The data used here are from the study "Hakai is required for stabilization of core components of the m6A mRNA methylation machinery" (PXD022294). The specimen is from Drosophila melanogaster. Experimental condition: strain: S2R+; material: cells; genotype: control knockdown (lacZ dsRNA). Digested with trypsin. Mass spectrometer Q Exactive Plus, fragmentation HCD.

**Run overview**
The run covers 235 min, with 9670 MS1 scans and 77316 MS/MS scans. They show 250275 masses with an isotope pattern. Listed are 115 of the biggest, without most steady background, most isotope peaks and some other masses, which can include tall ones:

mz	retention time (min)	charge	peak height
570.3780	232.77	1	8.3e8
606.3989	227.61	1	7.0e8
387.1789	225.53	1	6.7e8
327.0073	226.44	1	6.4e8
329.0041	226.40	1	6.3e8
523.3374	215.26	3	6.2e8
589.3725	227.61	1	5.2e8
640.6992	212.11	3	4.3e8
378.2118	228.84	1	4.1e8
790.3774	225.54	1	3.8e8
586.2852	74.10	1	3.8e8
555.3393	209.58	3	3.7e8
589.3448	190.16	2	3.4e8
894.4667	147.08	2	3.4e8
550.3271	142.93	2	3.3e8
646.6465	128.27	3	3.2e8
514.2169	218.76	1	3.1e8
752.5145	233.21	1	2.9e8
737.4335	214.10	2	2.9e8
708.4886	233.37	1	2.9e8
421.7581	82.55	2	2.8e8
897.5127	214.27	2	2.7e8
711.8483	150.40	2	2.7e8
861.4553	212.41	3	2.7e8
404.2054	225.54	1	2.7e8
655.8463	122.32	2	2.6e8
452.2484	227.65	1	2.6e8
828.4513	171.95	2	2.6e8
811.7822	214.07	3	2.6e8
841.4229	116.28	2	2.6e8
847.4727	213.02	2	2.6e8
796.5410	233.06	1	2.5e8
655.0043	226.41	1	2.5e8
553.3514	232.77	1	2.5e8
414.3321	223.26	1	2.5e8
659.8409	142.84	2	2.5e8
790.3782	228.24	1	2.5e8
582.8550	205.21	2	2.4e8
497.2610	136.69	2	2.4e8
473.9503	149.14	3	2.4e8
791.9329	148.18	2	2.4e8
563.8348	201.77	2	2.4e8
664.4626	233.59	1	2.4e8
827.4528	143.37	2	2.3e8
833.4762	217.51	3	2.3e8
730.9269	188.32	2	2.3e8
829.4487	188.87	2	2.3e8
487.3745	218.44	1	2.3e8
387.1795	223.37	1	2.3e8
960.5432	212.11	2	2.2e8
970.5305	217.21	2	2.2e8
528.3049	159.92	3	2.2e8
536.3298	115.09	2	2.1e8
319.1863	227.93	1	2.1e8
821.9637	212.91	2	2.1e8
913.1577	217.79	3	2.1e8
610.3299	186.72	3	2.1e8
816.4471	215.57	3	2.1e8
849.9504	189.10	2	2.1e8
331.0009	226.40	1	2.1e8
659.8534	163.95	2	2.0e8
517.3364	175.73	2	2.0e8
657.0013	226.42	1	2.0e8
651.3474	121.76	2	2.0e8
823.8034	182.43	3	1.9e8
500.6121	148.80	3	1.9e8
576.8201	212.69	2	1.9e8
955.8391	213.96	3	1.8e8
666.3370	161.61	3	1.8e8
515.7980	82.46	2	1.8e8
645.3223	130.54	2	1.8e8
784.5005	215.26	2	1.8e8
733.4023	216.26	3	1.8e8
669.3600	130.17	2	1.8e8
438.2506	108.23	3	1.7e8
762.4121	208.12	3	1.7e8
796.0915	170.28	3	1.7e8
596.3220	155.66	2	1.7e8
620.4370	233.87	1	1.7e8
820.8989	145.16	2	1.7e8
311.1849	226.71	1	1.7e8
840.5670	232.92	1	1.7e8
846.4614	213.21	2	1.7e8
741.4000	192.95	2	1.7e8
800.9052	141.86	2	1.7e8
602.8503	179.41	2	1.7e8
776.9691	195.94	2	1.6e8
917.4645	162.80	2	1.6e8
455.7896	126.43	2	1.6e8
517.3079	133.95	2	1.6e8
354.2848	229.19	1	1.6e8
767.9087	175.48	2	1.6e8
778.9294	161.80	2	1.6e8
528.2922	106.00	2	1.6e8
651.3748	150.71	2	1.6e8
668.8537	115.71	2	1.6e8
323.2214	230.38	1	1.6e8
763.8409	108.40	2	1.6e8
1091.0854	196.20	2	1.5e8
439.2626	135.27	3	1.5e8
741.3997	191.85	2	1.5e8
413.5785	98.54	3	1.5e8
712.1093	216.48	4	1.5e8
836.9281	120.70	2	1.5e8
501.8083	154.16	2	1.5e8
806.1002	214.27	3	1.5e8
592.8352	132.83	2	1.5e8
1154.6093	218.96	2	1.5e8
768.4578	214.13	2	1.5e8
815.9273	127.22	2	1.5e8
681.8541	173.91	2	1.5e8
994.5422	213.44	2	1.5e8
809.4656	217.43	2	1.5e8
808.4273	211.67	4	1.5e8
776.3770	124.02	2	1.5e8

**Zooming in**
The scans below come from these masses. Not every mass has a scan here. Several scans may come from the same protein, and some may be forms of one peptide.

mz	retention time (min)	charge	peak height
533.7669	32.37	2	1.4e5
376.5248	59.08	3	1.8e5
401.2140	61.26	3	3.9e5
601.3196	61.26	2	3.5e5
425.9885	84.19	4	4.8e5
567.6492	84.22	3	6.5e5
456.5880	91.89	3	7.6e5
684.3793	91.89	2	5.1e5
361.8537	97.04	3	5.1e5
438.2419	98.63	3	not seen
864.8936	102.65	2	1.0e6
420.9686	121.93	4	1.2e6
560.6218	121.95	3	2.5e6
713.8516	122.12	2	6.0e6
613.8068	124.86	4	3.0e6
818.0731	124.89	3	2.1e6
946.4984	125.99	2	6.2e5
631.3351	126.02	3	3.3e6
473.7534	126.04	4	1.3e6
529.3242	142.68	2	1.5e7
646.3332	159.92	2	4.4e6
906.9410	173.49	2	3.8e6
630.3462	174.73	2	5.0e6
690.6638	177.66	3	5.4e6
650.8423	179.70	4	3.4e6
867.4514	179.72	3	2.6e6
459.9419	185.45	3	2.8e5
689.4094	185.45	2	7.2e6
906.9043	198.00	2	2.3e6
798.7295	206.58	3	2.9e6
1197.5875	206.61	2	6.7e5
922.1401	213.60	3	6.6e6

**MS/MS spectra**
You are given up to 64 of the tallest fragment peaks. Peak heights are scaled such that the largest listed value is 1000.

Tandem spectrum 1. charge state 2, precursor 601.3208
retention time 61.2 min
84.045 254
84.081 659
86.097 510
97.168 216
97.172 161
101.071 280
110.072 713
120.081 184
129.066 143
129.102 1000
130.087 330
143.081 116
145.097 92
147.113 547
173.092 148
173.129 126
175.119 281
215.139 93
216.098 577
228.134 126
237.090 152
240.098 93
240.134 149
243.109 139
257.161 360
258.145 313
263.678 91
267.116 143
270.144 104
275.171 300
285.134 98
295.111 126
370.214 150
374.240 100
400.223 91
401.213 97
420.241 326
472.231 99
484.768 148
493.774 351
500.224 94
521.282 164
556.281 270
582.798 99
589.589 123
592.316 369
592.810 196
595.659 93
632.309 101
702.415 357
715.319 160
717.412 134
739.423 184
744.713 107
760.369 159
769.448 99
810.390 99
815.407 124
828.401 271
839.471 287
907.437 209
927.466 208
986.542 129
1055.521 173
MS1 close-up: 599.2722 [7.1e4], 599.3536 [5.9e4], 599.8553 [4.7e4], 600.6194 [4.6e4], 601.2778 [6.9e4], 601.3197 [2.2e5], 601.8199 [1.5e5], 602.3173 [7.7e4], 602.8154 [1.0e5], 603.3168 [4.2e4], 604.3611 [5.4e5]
Marked peaks:
147.113 → y(1)
275.171 → y(2)
374.240 → y(3)
702.415 → y(6)
839.471 → y(7)
420.241 → y(7)^2+
986.542 → y(8)
493.774 → y(8)^2+
216.098 → b(2)
500.224 → b(4)
715.319 → b(6)
828.401 → b(7)
927.466 → b(8)
1055.521 → b(9)
129.102 → y(1)-H2O
130.087 → y(1)-NH3
257.161 → y(2)-H2O
258.145 → y(2)-NH3
484.768 → y(8)-H2O^2+
810.390 → b(7)-H2O
472.231 → a(4)
592.316 → precursor-H2O^2+
592.810 → precursor-NH3^2+
228.134 → internal NL
285.134 → internal FH
84.045 → imm. Q-NH3
84.081 → imm. K-NH3
86.097 → imm. L/I
101.071 → imm. Q
110.072 → imm. H
120.081 → imm. F
Candidates, best first:
  TNFHTNLVQK (99%)

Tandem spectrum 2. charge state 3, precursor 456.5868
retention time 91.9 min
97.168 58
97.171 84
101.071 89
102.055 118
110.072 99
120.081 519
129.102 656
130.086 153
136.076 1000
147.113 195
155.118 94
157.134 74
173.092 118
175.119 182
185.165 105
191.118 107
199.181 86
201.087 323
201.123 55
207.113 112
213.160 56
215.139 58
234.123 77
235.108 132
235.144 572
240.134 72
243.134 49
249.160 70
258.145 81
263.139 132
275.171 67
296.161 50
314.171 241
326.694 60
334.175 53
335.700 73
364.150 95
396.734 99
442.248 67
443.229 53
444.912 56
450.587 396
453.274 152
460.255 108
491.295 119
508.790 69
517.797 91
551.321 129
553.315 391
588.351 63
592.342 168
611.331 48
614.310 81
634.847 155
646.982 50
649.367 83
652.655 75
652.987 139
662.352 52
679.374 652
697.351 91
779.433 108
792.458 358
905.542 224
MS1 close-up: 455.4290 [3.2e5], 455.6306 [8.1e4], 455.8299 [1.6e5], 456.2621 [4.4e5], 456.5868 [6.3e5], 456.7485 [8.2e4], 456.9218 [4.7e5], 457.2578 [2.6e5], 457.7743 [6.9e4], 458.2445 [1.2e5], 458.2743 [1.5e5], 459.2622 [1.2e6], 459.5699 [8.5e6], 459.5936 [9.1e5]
Marked peaks:
175.119 → y(1)
491.295 → y(4)
592.342 → y(5)
679.374 → y(6)
792.458 → y(7)
396.734 → y(7)^2+
905.542 → y(8)
453.274 → y(8)^2+
517.797 → y(9)^2+
553.315 → y(10)^2+
634.847 → y(11)^2+
263.139 → b(2)
334.175 → b(3)
662.352 → y(6)-NH3
508.790 → y(9)-H2O^2+
235.144 → a(2)
450.587 → precursor-H2O^3+
173.092 → internal AE-CO
201.087 → internal AE
201.123 → internal LS
207.113 → internal YA-CO
215.139 → internal EL-CO
235.108 → internal YA
243.134 → internal EL
296.161 → internal AEL-H2O
314.171 → internal AEL
364.150 → internal YAE
102.055 → imm. E
136.076 → imm. Y
Candidates, best first:
  VYAELLSTSTKR (90%)

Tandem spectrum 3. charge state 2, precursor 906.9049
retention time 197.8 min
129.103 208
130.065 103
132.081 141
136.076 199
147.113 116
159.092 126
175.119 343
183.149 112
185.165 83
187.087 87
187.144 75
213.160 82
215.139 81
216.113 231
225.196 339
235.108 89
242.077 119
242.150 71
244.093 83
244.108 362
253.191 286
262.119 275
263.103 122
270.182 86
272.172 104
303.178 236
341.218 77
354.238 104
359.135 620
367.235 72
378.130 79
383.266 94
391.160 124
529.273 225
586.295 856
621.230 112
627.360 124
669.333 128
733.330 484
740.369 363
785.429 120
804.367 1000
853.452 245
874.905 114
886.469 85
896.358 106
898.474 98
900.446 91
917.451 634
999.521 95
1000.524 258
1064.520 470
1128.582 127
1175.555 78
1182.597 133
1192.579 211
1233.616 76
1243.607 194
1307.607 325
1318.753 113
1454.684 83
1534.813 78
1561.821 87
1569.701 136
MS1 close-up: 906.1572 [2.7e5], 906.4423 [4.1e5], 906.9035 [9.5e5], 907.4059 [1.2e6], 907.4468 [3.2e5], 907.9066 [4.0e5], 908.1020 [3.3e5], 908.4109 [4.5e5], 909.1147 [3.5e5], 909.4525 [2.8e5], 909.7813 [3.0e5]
Marked peaks:
175.119 → y(1)
303.178 → y(2)
529.273 → y(4)
586.295 → y(5)
733.330 → y(6)
804.367 → y(7)
917.451 → y(8)
1064.520 → y(9)
1192.579 → y(10)
1307.607 → y(11)
1454.684 → y(12)
1569.701 → y(13)
244.108 → b(2)
359.135 → b(3)
621.230 → b(5)
896.358 → b(7)
669.333 → y(6)-CH4SO
740.369 → y(7)-CH4SO
853.452 → y(8)-CH4SO
1000.524 → y(9)-CH4SO
1128.582 → y(10)-CH4SO
1175.555 → y(10)-NH3
1243.607 → y(11)-CH4SO
216.113 → a(2)
874.905 → precursor-CH4SO^2+
235.108 → internal DF-CO
244.093 → internal DQ
263.103 → internal DF
378.130 → internal DFD
391.160 → internal FDQ
159.092 → imm. W
Candidates, best first:
  GWDFDQFLAM[Oxidation]GPEQR (99%)

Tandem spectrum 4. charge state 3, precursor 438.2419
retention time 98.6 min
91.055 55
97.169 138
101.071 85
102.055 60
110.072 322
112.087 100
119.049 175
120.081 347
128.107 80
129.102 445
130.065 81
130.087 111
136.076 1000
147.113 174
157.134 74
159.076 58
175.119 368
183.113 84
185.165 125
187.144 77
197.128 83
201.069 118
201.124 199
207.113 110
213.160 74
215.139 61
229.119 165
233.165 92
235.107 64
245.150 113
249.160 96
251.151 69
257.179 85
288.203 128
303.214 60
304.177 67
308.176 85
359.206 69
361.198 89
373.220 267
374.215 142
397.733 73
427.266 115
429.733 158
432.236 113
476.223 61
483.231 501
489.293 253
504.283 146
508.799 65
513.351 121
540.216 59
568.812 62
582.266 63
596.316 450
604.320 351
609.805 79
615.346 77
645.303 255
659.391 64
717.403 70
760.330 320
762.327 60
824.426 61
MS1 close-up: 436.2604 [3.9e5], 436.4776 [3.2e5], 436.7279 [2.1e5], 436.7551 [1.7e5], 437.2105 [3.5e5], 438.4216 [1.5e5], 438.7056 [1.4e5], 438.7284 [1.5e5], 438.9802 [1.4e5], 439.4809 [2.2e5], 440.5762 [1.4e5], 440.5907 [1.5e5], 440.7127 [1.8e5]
Marked peaks:
147.113 → y(1)
303.214 → y(2)
489.293 → y(3)
245.150 → y(3)^2+
604.320 → y(4)
717.403 → y(5)
359.206 → y(5)^2+
483.231 → b(4)
596.316 → b(5)
824.426 → b(7)
129.102 → y(1)-H2O
130.087 → y(1)-NH3
432.236 → precursor-H2O^3+
112.087 → imm. R-NH3
Candidates, best first:
  NRPDLLDWRK (99%)

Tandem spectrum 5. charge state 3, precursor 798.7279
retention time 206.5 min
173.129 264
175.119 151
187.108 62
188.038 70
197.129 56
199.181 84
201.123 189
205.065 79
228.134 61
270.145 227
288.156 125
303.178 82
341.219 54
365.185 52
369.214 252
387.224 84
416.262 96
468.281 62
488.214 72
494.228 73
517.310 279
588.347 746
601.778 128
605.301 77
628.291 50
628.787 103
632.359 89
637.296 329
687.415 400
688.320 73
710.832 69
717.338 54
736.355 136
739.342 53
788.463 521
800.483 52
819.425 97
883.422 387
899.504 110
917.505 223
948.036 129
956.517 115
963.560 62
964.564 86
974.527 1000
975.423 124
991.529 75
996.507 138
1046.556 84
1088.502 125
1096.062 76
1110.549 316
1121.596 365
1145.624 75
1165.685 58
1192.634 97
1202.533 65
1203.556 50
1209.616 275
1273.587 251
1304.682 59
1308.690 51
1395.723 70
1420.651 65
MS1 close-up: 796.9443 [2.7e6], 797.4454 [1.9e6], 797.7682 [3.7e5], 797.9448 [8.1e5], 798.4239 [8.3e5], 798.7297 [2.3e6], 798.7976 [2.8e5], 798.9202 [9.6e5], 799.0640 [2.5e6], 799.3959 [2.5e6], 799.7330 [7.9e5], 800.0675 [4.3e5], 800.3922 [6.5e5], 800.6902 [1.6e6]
Marked peaks:
175.119 → y(1)
303.178 → y(2)
416.262 → y(3)
517.310 → y(4)
588.347 → y(5)
687.415 → y(6)
788.463 → y(7)
917.505 → y(8)
974.527 → y(9)
1121.596 → y(10)
1192.634 → y(11)
205.065 → b(2)
717.338 → b(6)
975.423 → b(8)
488.214 → b(8)^2+
1088.502 → b(9)
601.778 → b(10)^2+
1273.587 → b(11)
637.296 → b(11)^2+
1420.651 → b(12)
710.832 → b(12)^2+
739.342 → b(13)^2+
956.517 → y(9)-H2O
628.291 → b(11)-H2O^2+
628.787 → b(11)-NH3^2+
228.134 → internal LN
Candidates, best first:
  GM[Oxidation]QDLREELNAFGETVATLQR (99%)
Looks chimeric with: SLSVVNIFLEEM[Oxidation]AK, charge 2, m/z 798.42; its peaks: b(2) 201.123, b(3) 288.156, y(3) 365.185, b(4) 387.224, y(4) 494.228, y(6) 736.355, y(7) 883.422, y(8) 996.507, y(9) 1110.549, y(10) 1209.616, y(11) 1308.690, y(12) 1395.723

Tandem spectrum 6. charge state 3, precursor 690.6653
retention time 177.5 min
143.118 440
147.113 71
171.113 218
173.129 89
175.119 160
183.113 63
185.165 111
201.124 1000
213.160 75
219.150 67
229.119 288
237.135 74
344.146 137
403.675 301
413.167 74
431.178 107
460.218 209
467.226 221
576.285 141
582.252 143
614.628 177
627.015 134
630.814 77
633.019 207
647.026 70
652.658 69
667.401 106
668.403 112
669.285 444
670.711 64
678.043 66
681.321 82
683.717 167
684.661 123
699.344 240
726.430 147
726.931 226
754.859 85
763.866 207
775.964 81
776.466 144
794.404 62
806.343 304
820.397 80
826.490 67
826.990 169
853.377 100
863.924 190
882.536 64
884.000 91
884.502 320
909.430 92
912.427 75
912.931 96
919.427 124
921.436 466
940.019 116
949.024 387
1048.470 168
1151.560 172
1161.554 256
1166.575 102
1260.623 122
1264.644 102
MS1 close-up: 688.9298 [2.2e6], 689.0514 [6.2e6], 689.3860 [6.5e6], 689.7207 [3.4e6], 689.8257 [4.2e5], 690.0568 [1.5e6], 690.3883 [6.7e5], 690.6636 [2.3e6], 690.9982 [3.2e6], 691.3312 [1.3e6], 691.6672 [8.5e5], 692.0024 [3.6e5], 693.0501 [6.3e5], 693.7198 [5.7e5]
Marked peaks:
175.119 → y(1)
467.226 → y(3)
582.252 → y(4)
669.285 → y(5)
806.343 → y(6)
403.675 → y(6)^2+
919.427 → y(7)
460.218 → y(7)^2+
1048.470 → y(8)
1161.554 → y(9)
1260.623 → y(10)
630.814 → y(10)^2+
699.344 → y(11)^2+
763.866 → y(12)^2+
863.924 → y(14)^2+
921.436 → y(15)^2+
614.628 → y(15)^3+
229.119 → b(2)
344.146 → b(3)
431.178 → b(4)
909.430 → b(8)
1151.560 → b(10)
576.285 → b(10)^2+
1264.644 → b(11)
754.859 → y(12)-H2O^2+
912.427 → y(15)-H2O^2+
912.931 → y(15)-NH3^2+
413.167 → b(4)-H2O
201.124 → a(2)
684.661 → precursor-H2O^3+
185.165 → internal VL-CO
213.160 → internal VL
237.135 → internal HV
Candidates, best first:
  DLDSLEHVLEIHSDYER (99%)

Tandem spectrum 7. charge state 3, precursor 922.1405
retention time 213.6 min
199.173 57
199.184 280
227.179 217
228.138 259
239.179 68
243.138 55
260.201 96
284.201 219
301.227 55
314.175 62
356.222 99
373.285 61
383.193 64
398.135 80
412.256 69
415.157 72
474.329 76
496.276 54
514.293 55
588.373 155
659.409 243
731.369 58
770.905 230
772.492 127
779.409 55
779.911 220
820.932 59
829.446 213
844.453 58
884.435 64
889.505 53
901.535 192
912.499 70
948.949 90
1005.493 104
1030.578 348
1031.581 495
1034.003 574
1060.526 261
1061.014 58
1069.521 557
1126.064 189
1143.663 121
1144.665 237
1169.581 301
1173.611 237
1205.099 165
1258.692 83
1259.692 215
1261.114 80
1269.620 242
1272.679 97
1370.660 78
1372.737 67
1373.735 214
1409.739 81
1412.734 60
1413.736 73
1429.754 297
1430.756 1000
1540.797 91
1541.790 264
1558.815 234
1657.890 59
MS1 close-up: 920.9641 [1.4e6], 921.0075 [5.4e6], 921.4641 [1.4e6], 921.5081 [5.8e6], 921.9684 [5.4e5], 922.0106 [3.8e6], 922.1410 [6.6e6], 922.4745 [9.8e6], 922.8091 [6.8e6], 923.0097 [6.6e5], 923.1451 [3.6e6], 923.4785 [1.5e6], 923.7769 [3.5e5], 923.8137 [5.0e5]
Marked peaks:
731.369 → y(6)
844.453 → y(7)
1060.526 → y(9)
1173.611 → y(10)
1272.679 → y(11)
1409.739 → y(12)
884.435 → y(15)^2+
948.949 → y(16)^2+
1005.493 → y(17)^2+
1034.003 → y(18)^2+
1069.521 → y(19)^2+
1126.064 → y(20)^2+
1169.581 → y(21)^2+
1205.099 → y(22)^2+
1269.620 → y(23)^2+
227.179 → b(2)
356.222 → b(3)
514.293 → b(5)
1061.014 → y(19)-NH3^2+
1261.114 → y(23)-NH3^2+
496.276 → b(5)-H2O
199.184 → a(2)
Candidates, best first:
  LLEASLAGLEDNEHVISELENELAR (99%)
Looks chimeric with: ALVQGNDIEELANTLLK, charge 2, m/z 921.01; its peaks: b(4) 412.256, y(4) 474.329, y(5) 588.373, y(6) 659.409, y(7) 772.492, y(8) 901.535, y(9) 1030.578, y(10) 1143.663, y(11) 1258.692, y(12) 1372.737, y(13) 1429.754

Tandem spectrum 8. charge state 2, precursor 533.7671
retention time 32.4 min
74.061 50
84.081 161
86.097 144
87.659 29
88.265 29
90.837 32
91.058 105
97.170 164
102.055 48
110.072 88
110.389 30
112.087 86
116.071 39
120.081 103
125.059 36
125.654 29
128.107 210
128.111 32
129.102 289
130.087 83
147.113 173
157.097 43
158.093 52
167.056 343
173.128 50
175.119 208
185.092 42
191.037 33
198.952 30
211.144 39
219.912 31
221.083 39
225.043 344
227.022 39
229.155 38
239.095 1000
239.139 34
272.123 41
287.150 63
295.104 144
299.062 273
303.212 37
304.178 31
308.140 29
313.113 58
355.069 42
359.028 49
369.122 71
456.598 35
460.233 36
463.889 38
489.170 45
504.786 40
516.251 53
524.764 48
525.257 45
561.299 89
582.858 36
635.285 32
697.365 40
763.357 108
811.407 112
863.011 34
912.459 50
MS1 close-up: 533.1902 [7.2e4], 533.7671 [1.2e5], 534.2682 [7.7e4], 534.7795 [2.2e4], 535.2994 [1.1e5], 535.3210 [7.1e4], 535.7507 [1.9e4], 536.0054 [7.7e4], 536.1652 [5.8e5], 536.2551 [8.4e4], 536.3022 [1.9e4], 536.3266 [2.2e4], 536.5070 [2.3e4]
Marked peaks:
175.119 → y(1)
561.299 → y(5)
763.357 → y(7)
460.233 → y(8)^2+
304.178 → b(2)
635.285 → b(5)
158.093 → y(1)-NH3
287.150 → b(2)-NH3
524.764 → precursor-H2O^2+
525.257 → precursor-NH3^2+
102.055 → imm. E
112.087 → imm. R-NH3
120.081 → imm. F
Candidates, best first:
  FRSDEVSAR (80%)

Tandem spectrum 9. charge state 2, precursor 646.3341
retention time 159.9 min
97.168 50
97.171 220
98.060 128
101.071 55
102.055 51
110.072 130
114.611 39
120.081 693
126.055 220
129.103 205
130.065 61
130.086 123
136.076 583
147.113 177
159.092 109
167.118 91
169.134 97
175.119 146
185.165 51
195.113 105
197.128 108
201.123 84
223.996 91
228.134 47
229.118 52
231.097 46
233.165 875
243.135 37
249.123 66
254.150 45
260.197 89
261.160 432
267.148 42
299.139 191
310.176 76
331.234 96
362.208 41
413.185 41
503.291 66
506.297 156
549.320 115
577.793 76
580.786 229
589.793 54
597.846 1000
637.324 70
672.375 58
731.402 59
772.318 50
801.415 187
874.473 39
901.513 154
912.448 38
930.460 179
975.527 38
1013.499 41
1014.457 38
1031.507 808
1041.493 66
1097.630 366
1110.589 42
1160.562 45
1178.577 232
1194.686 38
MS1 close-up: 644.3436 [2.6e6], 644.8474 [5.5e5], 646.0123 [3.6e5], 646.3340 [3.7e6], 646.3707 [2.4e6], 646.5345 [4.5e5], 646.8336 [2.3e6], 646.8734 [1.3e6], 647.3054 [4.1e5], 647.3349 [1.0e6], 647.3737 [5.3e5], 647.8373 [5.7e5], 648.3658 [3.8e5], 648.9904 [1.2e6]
Marked peaks:
147.113 → y(1)
260.197 → y(2)
331.234 → y(3)
672.375 → y(5)
801.415 → y(6)
930.460 → y(7)
1031.507 → y(8)
1178.577 → y(9)
589.793 → y(9)^2+
261.160 → b(2)
362.208 → b(3)
129.103 → y(1)-H2O
130.086 → y(1)-NH3
912.448 → y(7)-H2O
1013.499 → y(8)-H2O
1160.562 → y(9)-H2O
580.786 → y(9)-H2O^2+
1014.457 → b(8)-H2O
233.165 → a(2)
637.324 → precursor-H2O^2+
231.097 → internal TE
249.123 → internal FT
413.185 → internal C[Nethylmaleimide]LA
102.055 → imm. E
120.081 → imm. F
Candidates, best first:
  IFTEEC[Nethylmaleimide]LAIK (99%)

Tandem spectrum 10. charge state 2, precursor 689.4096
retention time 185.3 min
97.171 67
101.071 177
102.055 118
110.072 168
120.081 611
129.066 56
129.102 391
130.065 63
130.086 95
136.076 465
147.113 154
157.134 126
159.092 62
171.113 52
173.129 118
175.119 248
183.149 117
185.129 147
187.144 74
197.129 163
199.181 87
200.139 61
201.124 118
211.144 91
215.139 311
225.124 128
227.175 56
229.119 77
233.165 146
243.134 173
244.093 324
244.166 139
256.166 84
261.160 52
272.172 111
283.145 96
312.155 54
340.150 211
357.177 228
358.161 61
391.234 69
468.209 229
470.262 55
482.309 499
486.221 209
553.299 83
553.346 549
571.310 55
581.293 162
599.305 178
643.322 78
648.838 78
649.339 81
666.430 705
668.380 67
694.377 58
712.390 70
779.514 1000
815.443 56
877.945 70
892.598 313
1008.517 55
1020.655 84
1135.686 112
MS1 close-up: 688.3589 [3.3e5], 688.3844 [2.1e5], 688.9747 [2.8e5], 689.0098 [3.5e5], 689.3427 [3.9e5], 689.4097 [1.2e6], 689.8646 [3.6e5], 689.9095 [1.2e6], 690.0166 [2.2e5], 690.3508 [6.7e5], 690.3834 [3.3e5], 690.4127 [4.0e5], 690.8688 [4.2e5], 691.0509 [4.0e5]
Marked peaks:
175.119 → y(1)
272.172 → y(2)
482.309 → y(4)
553.346 → y(5)
666.430 → y(6)
779.514 → y(7)
892.598 → y(8)
1020.655 → y(9)
1135.686 → y(10)
243.134 → b(2)
358.161 → b(3)
486.221 → b(4)
599.305 → b(5)
712.390 → b(6)
225.124 → b(2)-H2O
340.150 → b(3)-H2O
468.209 → b(4)-H2O
581.293 → b(5)-H2O
694.377 → b(6)-H2O
102.055 → a(1)
215.139 → a(2)
571.310 → a(5)
157.134 → internal LA-CO
183.149 → internal PL-CO
185.129 → internal LA
199.181 → internal II-CO
201.124 → internal LD-CO
211.144 → internal PL
227.175 → internal II
229.119 → internal LD
244.093 → internal DQ
357.177 → internal LDQ
470.262 → internal LDQI
101.071 → imm. Q
Candidates, best first:
  ELDQIILAPLPR (99%)

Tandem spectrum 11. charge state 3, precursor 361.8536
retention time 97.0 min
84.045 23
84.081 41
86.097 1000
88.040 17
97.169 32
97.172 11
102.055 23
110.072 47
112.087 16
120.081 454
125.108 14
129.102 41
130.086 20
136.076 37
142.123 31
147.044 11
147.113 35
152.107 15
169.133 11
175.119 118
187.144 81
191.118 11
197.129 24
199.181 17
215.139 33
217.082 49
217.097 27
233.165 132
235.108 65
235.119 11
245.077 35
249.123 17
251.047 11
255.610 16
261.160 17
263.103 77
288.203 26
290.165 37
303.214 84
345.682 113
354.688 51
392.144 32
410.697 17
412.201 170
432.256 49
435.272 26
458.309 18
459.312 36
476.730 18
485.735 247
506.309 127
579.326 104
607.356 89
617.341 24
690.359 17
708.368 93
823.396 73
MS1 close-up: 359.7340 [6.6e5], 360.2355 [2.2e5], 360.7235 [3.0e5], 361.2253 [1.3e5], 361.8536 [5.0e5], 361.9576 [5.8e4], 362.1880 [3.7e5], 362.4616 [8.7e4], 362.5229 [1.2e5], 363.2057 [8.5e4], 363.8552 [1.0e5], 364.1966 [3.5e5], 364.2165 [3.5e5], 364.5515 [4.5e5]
Marked peaks:
175.119 → y(1)
303.214 → y(2)
432.256 → y(3)
579.326 → y(4)
290.165 → y(4)^2+
708.368 → y(5)
354.688 → y(5)^2+
823.396 → y(6)
412.201 → y(6)^2+
485.735 → y(7)^2+
261.160 → b(2)
690.359 → y(5)-H2O
345.682 → y(5)-H2O^2+
476.730 → y(7)-H2O^2+
233.165 → a(2)
217.082 → internal DE-CO
235.108 → internal FD-CO
245.077 → internal DE
263.103 → internal FD
392.144 → internal FDE
84.045 → imm. E-H2O
84.081 → imm. K-NH3
86.097 → imm. L/I
88.040 → imm. D
102.055 → imm. E
112.087 → imm. R-NH3
120.081 → imm. F
Candidates, best first:
  LFDEFEKR (99%)

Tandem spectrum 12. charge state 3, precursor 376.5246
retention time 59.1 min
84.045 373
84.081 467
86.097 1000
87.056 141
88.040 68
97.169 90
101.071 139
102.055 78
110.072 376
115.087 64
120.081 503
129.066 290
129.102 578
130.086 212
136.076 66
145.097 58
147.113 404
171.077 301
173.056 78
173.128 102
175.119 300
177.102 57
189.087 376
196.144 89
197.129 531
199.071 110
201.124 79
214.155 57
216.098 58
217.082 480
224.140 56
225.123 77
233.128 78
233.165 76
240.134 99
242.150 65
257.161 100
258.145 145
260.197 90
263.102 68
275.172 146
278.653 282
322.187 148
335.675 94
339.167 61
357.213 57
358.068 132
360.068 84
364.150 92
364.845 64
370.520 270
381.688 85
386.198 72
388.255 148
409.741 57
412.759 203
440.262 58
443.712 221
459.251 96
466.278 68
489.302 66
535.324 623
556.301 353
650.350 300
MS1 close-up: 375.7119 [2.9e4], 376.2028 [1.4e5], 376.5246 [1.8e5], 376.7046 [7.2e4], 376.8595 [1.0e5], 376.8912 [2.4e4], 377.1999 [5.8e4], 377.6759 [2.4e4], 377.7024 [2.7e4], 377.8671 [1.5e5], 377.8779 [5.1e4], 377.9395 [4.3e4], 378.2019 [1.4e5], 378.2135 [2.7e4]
Marked peaks:
175.119 → y(1)
322.187 → y(2)
459.251 → y(3)
556.301 → y(4)
278.653 → y(4)^2+
335.675 → y(5)^2+
386.198 → y(6)^2+
443.712 → y(7)^2+
242.150 → b(2)
224.140 → b(2)-H2O
225.123 → b(2)-NH3
339.167 → b(3)-H2O
101.071 → a(1)
214.155 → a(2)
370.520 → precursor-H2O^3+
84.045 → imm. Q-NH3
86.097 → imm. L/I
87.056 → imm. N
88.040 → imm. D
110.072 → imm. H
120.081 → imm. F
Candidates, best first:
  QIDTNPHFR (99%)

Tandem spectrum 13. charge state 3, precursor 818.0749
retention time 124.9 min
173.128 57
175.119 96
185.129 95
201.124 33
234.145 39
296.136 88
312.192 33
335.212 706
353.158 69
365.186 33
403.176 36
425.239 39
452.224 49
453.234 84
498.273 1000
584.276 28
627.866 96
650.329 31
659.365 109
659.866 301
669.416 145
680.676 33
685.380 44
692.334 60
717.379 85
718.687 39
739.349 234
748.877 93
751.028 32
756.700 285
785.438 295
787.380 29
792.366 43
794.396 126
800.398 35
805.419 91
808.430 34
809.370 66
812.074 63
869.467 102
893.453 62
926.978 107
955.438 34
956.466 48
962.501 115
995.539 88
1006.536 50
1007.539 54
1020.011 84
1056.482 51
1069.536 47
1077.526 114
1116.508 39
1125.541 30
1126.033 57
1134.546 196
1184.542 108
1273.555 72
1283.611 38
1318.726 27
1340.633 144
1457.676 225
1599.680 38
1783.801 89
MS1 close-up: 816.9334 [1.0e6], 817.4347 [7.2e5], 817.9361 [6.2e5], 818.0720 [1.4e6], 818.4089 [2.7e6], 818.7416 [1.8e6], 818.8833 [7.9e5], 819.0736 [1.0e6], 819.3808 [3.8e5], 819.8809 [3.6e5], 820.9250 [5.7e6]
Marked peaks:
175.119 → y(1)
669.416 → y(5)
335.212 → y(5)^2+
995.539 → y(8)
498.273 → y(8)^2+
692.334 → y(12)^2+
748.877 → y(13)^2+
805.419 → y(14)^2+
869.467 → y(15)^2+
926.978 → y(16)^2+
962.501 → y(17)^2+
1020.011 → y(18)^2+
1077.526 → y(19)^2+
718.687 → y(19)^3+
1134.546 → y(20)^2+
756.700 → y(20)^3+
794.396 → y(21)^3+
185.129 → b(2)
956.466 → b(9)
1457.676 → b(14)
1783.801 → b(17)
1125.541 → y(20)-H2O^2+
1126.033 → y(20)-NH3^2+
812.074 → precursor-H2O^3+
173.128 → internal LS-CO
201.124 → internal LS
Candidates, best first:
  ALNDDADKLLSEGDPNDPQLRR (99%)

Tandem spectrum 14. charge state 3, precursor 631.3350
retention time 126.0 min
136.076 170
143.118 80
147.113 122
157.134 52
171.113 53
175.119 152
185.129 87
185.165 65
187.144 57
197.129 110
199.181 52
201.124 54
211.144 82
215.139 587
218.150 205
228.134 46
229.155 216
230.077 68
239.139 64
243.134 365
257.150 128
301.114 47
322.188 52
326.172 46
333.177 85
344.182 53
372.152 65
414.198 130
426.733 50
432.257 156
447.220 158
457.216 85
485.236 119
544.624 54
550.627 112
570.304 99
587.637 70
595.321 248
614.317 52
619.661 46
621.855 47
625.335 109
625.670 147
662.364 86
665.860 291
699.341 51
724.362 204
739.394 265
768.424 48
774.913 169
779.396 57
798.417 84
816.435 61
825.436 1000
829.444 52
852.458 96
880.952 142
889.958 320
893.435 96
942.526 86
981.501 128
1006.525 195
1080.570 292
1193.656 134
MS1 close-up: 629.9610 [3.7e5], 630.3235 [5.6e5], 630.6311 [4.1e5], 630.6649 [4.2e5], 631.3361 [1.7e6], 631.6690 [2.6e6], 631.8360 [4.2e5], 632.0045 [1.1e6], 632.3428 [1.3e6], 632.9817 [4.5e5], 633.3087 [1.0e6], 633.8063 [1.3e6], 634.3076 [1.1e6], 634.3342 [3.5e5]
Marked peaks:
175.119 → y(1)
432.257 → y(4)
595.321 → y(5)
724.362 → y(6)
852.458 → y(7)
426.733 → y(7)^2+
981.501 → y(8)
1080.570 → y(9)
1193.656 → y(10)
665.860 → y(11)^2+
739.394 → y(12)^2+
774.913 → y(13)^2+
825.436 → y(14)^2+
550.627 → y(14)^3+
889.958 → y(15)^2+
243.134 → b(2)
344.182 → b(3)
699.341 → b(6)
816.435 → y(14)-H2O^2+
880.952 → y(15)-H2O^2+
326.172 → b(3)-H2O
215.139 → a(2)
625.335 → precursor-H2O^3+
201.124 → internal VT
136.076 → imm. Y
625.670 → precursor-H2O^3+ isotope
Candidates, best first:
  LETAFHIVEKEYGVTR (99%)

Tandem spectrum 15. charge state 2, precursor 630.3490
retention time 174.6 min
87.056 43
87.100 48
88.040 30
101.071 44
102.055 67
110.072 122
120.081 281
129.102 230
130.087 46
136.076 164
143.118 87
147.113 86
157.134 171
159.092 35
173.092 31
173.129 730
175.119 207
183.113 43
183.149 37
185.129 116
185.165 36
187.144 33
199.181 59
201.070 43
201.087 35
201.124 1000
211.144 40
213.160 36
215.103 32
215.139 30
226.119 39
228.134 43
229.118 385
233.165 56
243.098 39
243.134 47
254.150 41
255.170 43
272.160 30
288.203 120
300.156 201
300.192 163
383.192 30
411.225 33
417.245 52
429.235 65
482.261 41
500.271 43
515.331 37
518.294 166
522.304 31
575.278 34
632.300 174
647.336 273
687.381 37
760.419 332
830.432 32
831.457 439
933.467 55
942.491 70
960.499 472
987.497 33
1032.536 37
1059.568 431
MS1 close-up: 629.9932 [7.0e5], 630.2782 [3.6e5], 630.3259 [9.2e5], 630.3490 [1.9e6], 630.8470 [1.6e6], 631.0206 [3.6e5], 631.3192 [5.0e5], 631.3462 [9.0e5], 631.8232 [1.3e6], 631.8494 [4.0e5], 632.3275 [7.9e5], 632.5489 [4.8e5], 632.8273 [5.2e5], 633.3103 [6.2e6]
Marked peaks:
175.119 → y(1)
288.203 → y(2)
417.245 → y(3)
518.294 → y(4)
647.336 → y(5)
760.419 → y(6)
831.457 → y(7)
960.499 → y(8)
1059.568 → y(9)
201.124 → b(2)
300.192 → b(3)
429.235 → b(4)
500.271 → b(5)
942.491 → y(8)-H2O
183.113 → b(2)-H2O
411.225 → b(4)-H2O
482.261 → b(5)-H2O
173.129 → a(2)
157.134 → internal AL-CO
173.092 → internal EA-CO
185.129 → internal AL
185.165 → internal IV-CO
201.087 → internal EA
213.160 → internal IV
215.139 → internal LE-CO
229.118 → internal VE
243.134 → internal LE
300.156 → internal VEA
102.055 → imm. E
Candidates, best first:
  SIVEALETEIR (90%)

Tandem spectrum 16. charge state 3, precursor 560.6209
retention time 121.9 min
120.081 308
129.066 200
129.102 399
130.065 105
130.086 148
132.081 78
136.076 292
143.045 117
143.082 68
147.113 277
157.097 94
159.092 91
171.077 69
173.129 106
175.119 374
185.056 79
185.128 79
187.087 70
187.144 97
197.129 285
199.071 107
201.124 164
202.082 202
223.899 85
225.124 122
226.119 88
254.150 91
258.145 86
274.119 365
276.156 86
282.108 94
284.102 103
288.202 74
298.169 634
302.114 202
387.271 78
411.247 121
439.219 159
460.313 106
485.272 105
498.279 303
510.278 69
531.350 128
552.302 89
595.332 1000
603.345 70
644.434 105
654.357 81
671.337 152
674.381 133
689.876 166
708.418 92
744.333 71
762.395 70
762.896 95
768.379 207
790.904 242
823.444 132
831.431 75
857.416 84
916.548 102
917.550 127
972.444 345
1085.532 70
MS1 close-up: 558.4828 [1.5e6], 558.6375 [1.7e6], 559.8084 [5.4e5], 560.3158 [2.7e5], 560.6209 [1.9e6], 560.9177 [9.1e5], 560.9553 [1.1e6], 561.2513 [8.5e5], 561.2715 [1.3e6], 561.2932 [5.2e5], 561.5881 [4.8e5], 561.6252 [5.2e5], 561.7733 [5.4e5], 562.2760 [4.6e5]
Marked peaks:
175.119 → y(1)
411.247 → y(3)
498.279 → y(4)
595.332 → y(5)
298.169 → y(5)^2+
708.418 → y(6)
823.444 → y(7)
654.357 → y(11)^2+
689.876 → y(12)^2+
302.114 → b(2)
744.333 → b(6)
857.416 → b(7)
972.444 → b(8)
1085.532 → b(9)
284.102 → b(2)-H2O
274.119 → a(2)
485.272 → internal DKQL
159.092 → imm. W
Candidates, best first:
  DWADKQLDLPSVHR (99%)

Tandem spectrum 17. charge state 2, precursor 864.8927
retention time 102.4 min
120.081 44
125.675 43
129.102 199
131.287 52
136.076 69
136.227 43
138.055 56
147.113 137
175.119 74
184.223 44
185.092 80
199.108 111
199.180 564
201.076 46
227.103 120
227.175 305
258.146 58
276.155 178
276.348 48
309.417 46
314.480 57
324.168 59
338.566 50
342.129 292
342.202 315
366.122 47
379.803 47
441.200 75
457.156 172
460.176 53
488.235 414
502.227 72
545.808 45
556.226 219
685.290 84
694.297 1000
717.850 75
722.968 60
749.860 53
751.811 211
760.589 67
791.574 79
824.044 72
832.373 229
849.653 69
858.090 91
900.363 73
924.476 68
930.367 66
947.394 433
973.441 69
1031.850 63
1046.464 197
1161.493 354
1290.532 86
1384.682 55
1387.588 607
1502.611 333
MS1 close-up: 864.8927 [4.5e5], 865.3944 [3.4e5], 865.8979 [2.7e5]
Marked peaks:
147.113 → y(1)
276.155 → y(2)
488.235 → y(4)
832.373 → y(7)
947.394 → y(8)
1046.464 → y(9)
1161.493 → y(10)
1290.532 → y(11)
1387.588 → y(12)
694.297 → y(12)^2+
1502.611 → y(13)
751.811 → y(13)^2+
227.175 → b(2)
342.202 → b(3)
129.102 → y(1)-H2O
258.146 → y(2)-H2O
930.367 → y(8)-NH3
685.290 → y(12)-H2O^2+
199.180 → a(2)
199.108 → internal PE-CO
227.103 → internal PE
342.129 → internal DPE
441.200 → internal PEDV
457.156 → internal DPED
556.226 → internal PEDVD
Candidates, best first:
  LLDPEDVDTNEPDEK (99%)

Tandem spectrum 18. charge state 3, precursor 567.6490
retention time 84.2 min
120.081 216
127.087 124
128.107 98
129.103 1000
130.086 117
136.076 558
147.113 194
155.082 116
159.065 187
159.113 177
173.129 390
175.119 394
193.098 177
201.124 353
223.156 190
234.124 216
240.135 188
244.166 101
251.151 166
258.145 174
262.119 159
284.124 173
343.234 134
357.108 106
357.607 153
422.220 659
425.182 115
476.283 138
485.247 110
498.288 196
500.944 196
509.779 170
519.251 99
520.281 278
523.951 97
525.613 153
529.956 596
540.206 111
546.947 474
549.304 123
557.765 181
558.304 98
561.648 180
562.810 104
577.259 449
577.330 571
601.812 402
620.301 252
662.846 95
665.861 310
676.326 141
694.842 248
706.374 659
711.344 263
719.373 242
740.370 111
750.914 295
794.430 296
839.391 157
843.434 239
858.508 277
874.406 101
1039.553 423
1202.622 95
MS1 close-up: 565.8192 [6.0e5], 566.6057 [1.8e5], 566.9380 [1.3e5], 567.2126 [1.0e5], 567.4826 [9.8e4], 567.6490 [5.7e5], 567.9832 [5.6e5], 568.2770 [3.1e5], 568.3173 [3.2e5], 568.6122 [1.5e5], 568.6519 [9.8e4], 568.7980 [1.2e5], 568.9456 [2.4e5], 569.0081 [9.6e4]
Marked peaks:
175.119 → y(1)
476.283 → y(4)
577.330 → y(5)
706.374 → y(6)
843.434 → y(7)
422.220 → y(7)^2+
1039.553 → y(9)
520.281 → y(9)^2+
1202.622 → y(10)
601.812 → y(10)^2+
665.861 → y(11)^2+
750.914 → y(13)^2+
500.944 → y(13)^3+
794.430 → y(14)^2+
529.956 → y(14)^3+
201.124 → b(2)
258.145 → b(3)
858.508 → b(8)
498.288 → b(9)^2+
562.810 → b(10)^2+
240.135 → b(3)-H2O
173.129 → a(2)
561.648 → precursor-H2O^3+
136.076 → imm. Y
Candidates, best first:
  LSGLKYPVHETTVTR (99%)

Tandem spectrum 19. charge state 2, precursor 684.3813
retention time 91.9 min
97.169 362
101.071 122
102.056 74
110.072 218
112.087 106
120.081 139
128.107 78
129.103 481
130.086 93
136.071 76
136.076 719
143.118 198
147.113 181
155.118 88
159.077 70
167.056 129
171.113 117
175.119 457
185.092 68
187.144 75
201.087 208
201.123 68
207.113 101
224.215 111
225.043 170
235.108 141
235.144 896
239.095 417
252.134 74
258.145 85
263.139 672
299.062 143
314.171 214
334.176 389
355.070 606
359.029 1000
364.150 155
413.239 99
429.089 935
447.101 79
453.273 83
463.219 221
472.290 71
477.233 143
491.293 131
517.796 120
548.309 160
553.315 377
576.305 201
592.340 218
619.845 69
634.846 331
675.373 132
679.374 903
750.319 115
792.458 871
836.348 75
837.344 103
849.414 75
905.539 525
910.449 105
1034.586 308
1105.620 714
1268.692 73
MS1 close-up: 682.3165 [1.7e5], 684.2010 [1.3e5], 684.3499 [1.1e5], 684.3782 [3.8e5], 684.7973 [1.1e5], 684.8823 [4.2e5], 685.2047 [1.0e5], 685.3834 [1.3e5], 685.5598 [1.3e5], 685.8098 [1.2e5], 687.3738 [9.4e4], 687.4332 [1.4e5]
The same neutral mass as scan 2, in a different charge state and at about the same time. The peaks in common include scan 2's y(5), y(6), y(7), y(8), y(8)^2+, y(9)^2+, y(10)^2+ and y(11)^2+.
Marked peaks:
175.119 → y(1)
491.293 → y(4)
592.340 → y(5)
679.374 → y(6)
792.458 → y(7)
905.539 → y(8)
453.273 → y(8)^2+
1034.586 → y(9)
517.796 → y(9)^2+
1105.620 → y(10)
553.315 → y(10)^2+
1268.692 → y(11)
634.846 → y(11)^2+
263.139 → b(2)
334.176 → b(3)
463.219 → b(4)
576.305 → b(5)
235.144 → a(2)
548.309 → a(5)
675.373 → precursor-H2O^2+
201.087 → internal AE
201.123 → internal LS
207.113 → internal YA-CO
235.108 → internal YA
314.171 → internal AEL
364.150 → internal YAE
477.233 → internal YAEL
102.056 → imm. E
112.087 → imm. R-NH3
136.076 → imm. Y
Candidates, best first:
  VYAELLSTSTKR (99%)

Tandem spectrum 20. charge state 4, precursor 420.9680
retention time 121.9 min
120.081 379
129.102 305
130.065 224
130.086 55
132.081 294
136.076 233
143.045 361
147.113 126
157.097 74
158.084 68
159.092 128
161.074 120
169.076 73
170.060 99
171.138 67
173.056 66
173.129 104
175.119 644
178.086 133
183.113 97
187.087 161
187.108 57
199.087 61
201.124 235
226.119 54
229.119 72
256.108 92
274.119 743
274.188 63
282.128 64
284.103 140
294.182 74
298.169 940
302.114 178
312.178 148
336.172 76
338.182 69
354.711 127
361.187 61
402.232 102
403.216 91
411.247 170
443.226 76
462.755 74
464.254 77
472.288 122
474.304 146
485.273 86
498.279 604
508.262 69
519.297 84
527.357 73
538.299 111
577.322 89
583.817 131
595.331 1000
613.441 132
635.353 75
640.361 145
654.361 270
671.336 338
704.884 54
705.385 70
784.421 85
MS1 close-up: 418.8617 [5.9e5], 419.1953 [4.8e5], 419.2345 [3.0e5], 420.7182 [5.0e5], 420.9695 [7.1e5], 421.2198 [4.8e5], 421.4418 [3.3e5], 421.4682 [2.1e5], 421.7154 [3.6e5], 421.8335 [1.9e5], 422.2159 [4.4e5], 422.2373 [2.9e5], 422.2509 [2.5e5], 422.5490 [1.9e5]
Marked peaks:
175.119 → y(1)
312.178 → y(2)
411.247 → y(3)
498.279 → y(4)
595.331 → y(5)
298.169 → y(5)^2+
354.711 → y(6)^2+
654.361 → y(11)^2+
302.114 → b(2)
577.322 → y(5)-H2O
403.216 → y(7)-H2O^2+
284.103 → b(2)-H2O
274.119 → a(2)
187.108 → internal SV
201.124 → internal LD-CO
229.119 → internal LD
443.226 → internal ADKQ
485.273 → internal DKQL
159.092 → imm. W
Candidates, best first:
  DWADKQLDLPSVHR at M+1 (99%)

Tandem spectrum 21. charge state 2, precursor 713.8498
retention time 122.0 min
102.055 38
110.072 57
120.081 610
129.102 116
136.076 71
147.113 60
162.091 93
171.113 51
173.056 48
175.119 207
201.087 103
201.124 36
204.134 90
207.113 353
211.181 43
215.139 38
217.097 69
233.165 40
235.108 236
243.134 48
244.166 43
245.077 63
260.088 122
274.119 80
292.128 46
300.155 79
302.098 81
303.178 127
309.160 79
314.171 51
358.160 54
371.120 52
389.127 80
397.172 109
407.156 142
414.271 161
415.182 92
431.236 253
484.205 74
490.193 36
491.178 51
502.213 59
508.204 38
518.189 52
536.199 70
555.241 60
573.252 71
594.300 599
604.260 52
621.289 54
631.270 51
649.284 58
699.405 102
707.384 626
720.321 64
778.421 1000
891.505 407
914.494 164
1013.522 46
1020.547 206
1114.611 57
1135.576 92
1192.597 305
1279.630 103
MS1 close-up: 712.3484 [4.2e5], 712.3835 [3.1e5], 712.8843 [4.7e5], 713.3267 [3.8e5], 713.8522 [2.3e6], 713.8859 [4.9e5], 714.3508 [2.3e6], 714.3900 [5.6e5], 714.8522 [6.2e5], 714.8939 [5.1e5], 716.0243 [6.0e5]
Marked peaks:
175.119 → y(1)
303.178 → y(2)
431.236 → y(3)
594.300 → y(4)
707.384 → y(5)
778.421 → y(6)
891.505 → y(7)
1020.547 → y(8)
1135.576 → y(9)
1192.597 → y(10)
1279.630 → y(11)
235.108 → b(2)
292.128 → b(3)
407.156 → b(4)
536.199 → b(5)
649.284 → b(6)
720.321 → b(7)
217.097 → b(2)-H2O
274.119 → b(3)-H2O
518.189 → b(5)-H2O
631.270 → b(6)-H2O
207.113 → a(2)
508.204 → a(5)
621.289 → a(6)
173.056 → internal GD
215.139 → internal EL-CO
243.134 → internal EL
245.077 → internal DE
260.088 → internal SGD
302.098 → internal GDE
314.171 → internal ELA
358.160 → internal DEL
415.182 → internal GDEL
102.055 → imm. E
120.081 → imm. F
136.076 → imm. Y
Candidates, best first:
  FSGDELALYQQR (99%)

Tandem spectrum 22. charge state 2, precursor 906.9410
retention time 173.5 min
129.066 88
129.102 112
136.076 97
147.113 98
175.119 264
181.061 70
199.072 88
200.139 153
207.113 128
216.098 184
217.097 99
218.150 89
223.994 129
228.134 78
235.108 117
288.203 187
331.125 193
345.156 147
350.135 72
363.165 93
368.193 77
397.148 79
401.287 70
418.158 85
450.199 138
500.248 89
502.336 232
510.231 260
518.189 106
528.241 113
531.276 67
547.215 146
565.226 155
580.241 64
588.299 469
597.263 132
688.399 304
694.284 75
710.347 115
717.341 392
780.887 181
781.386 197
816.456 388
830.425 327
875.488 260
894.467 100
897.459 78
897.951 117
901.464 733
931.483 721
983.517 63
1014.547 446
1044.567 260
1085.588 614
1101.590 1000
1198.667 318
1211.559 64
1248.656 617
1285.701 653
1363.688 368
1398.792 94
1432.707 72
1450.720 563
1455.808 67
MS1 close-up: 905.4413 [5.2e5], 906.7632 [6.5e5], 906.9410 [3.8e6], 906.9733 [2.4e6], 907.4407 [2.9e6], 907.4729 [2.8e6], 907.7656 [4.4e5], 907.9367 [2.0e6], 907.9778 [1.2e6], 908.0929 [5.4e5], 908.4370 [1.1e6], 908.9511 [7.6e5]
Marked peaks:
175.119 → y(1)
288.203 → y(2)
401.287 → y(3)
502.336 → y(4)
688.399 → y(6)
816.456 → y(7)
931.483 → y(8)
1044.567 → y(9)
1101.590 → y(10)
1248.656 → y(11)
1363.688 → y(12)
1450.720 → y(13)
235.108 → b(2)
363.165 → b(3)
450.199 → b(4)
565.226 → b(5)
1432.707 → y(13)-H2O
780.887 → y(14)-H2O^2+
781.386 → y(14)-NH3^2+
217.097 → b(2)-H2O
345.156 → b(3)-H2O
547.215 → b(5)-H2O
694.284 → b(6)-H2O
207.113 → a(2)
216.098 → internal SQ
331.125 → internal QSD
350.135 → internal SDF
418.158 → internal SQSD
Candidates, best first:
  FSQSDFGLDQGETLLR (99%)

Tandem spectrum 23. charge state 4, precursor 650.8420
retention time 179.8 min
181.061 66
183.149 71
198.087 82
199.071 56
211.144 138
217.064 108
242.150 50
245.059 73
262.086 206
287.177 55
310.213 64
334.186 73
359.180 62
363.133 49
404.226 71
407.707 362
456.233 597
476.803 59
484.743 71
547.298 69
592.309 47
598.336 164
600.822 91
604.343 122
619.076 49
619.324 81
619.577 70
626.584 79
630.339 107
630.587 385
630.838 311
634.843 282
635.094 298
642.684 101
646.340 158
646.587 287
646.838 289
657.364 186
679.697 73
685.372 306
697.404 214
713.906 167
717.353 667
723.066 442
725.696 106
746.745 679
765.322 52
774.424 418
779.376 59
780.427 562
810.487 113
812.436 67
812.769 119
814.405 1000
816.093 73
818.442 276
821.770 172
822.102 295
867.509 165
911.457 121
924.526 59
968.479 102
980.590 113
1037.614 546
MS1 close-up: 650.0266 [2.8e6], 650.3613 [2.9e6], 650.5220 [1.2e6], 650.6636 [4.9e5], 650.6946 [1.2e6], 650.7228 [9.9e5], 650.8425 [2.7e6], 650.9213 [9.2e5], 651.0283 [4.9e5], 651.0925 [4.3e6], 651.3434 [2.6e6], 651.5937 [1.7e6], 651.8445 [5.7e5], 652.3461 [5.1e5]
Marked peaks:
287.177 → y(4)^2+
600.822 → y(9)^2+
657.364 → y(10)^2+
713.906 → y(11)^2+
604.343 → y(14)^3+
642.684 → y(15)^3+
685.372 → y(16)^3+
723.066 → y(17)^3+
746.745 → y(18)^3+
780.427 → y(19)^3+
818.442 → y(20)^3+
262.086 → b(2)
363.133 → b(3)
592.309 → y(9)-NH3^2+
198.087 → b(2)-CH4SO
245.059 → b(2)-NH3
634.843 → precursor-CH4SO^4+
646.340 → precursor-H2O^4+
646.587 → precursor-NH3^4+
635.094 → precursor-CH4SO^4+ isotope
646.838 → precursor-NH3^4+ isotope
Candidates, best first:
  M[Oxidation]NTALQDREVILQQEIERLER (95%)
Looks chimeric with: SLFLHVIGLGPPPTDTQR, charge 3, m/z 650.03; its peaks: y(3) 404.226, b(5) 598.336, b(6) 697.404, y(6) 717.353, b(7) 810.487, y(7) 814.405, b(8) 867.509, y(8) 911.457, y(9) 968.479, b(9) 980.590, b(10) 1037.614

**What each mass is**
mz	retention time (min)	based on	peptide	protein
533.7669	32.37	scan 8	FRSDEVSAR (uncertain)	shot, if the peptide is right
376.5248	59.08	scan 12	QIDTNPHFR	shot
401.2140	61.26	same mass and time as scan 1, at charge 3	TNFHTNLVQK	shot
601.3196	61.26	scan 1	TNFHTNLVQK	shot
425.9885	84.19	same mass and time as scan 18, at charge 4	LSGLKYPVHETTVTR	shot
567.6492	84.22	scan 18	LSGLKYPVHETTVTR	shot
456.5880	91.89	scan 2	VYAELLSTSTKR	shot
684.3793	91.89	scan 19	VYAELLSTSTKR	shot
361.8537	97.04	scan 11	LFDEFEKR	shot
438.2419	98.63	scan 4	NRPDLLDWRK	shot
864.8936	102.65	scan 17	LLDPEDVDTNEPDEK	shot
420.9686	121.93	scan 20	DWADKQLDLPSVHR at M+1	shot
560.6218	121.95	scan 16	DWADKQLDLPSVHR	shot
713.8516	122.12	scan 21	FSGDELALYQQR	shot
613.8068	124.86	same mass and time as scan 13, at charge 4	ALNDDADKLLSEGDPNDPQLRR	shot
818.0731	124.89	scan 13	ALNDDADKLLSEGDPNDPQLRR	shot
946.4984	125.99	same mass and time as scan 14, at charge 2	LETAFHIVEKEYGVTR	shot
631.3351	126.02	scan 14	LETAFHIVEKEYGVTR	shot
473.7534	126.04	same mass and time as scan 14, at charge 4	LETAFHIVEKEYGVTR	shot
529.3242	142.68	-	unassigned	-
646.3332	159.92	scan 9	IFTEEC[Nethylmaleimide]LAIK	shot
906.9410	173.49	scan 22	FSQSDFGLDQGETLLR	shot
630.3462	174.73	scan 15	SIVEALETEIR	shot
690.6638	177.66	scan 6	DLDSLEHVLEIHSDYER	shot
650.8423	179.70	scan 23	M[Oxidation]NTALQDREVILQQEIERLER	shot
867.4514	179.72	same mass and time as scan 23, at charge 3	M[Oxidation]NTALQDREVILQQEIERLER	shot
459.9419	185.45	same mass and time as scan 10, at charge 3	ELDQIILAPLPR	shot
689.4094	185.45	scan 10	ELDQIILAPLPR	shot
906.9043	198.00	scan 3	GWDFDQFLAM[Oxidation]GPEQR	shot
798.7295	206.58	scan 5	GM[Oxidation]QDLREELNAFGETVATLQR	shot
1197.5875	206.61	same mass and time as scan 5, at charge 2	GM[Oxidation]QDLREELNAFGETVATLQR	shot
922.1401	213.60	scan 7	LLEASLAGLEDNEHVISELENELAR	shot

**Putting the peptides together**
- Scans 1, 2, 3, 4, 5, 6, 7, 9, 10, 11, 12, 13, 14, 15, 16, 17, 18, 19, 20, 21, 22 and 23: 20 peptides of Short stop, isoform H (shot, A1Z9J3). These scans cover residues 264-273, 283-313, 437-457, 500-510, 553-577, 587-595, 654-665, 672-683, 715-728, 821-857, 974-988, 994-1015, 1026-1033, 1046-1055, 1064-1092 and 1145-1169 of its 8805 residues. Scan 8 may belong here too.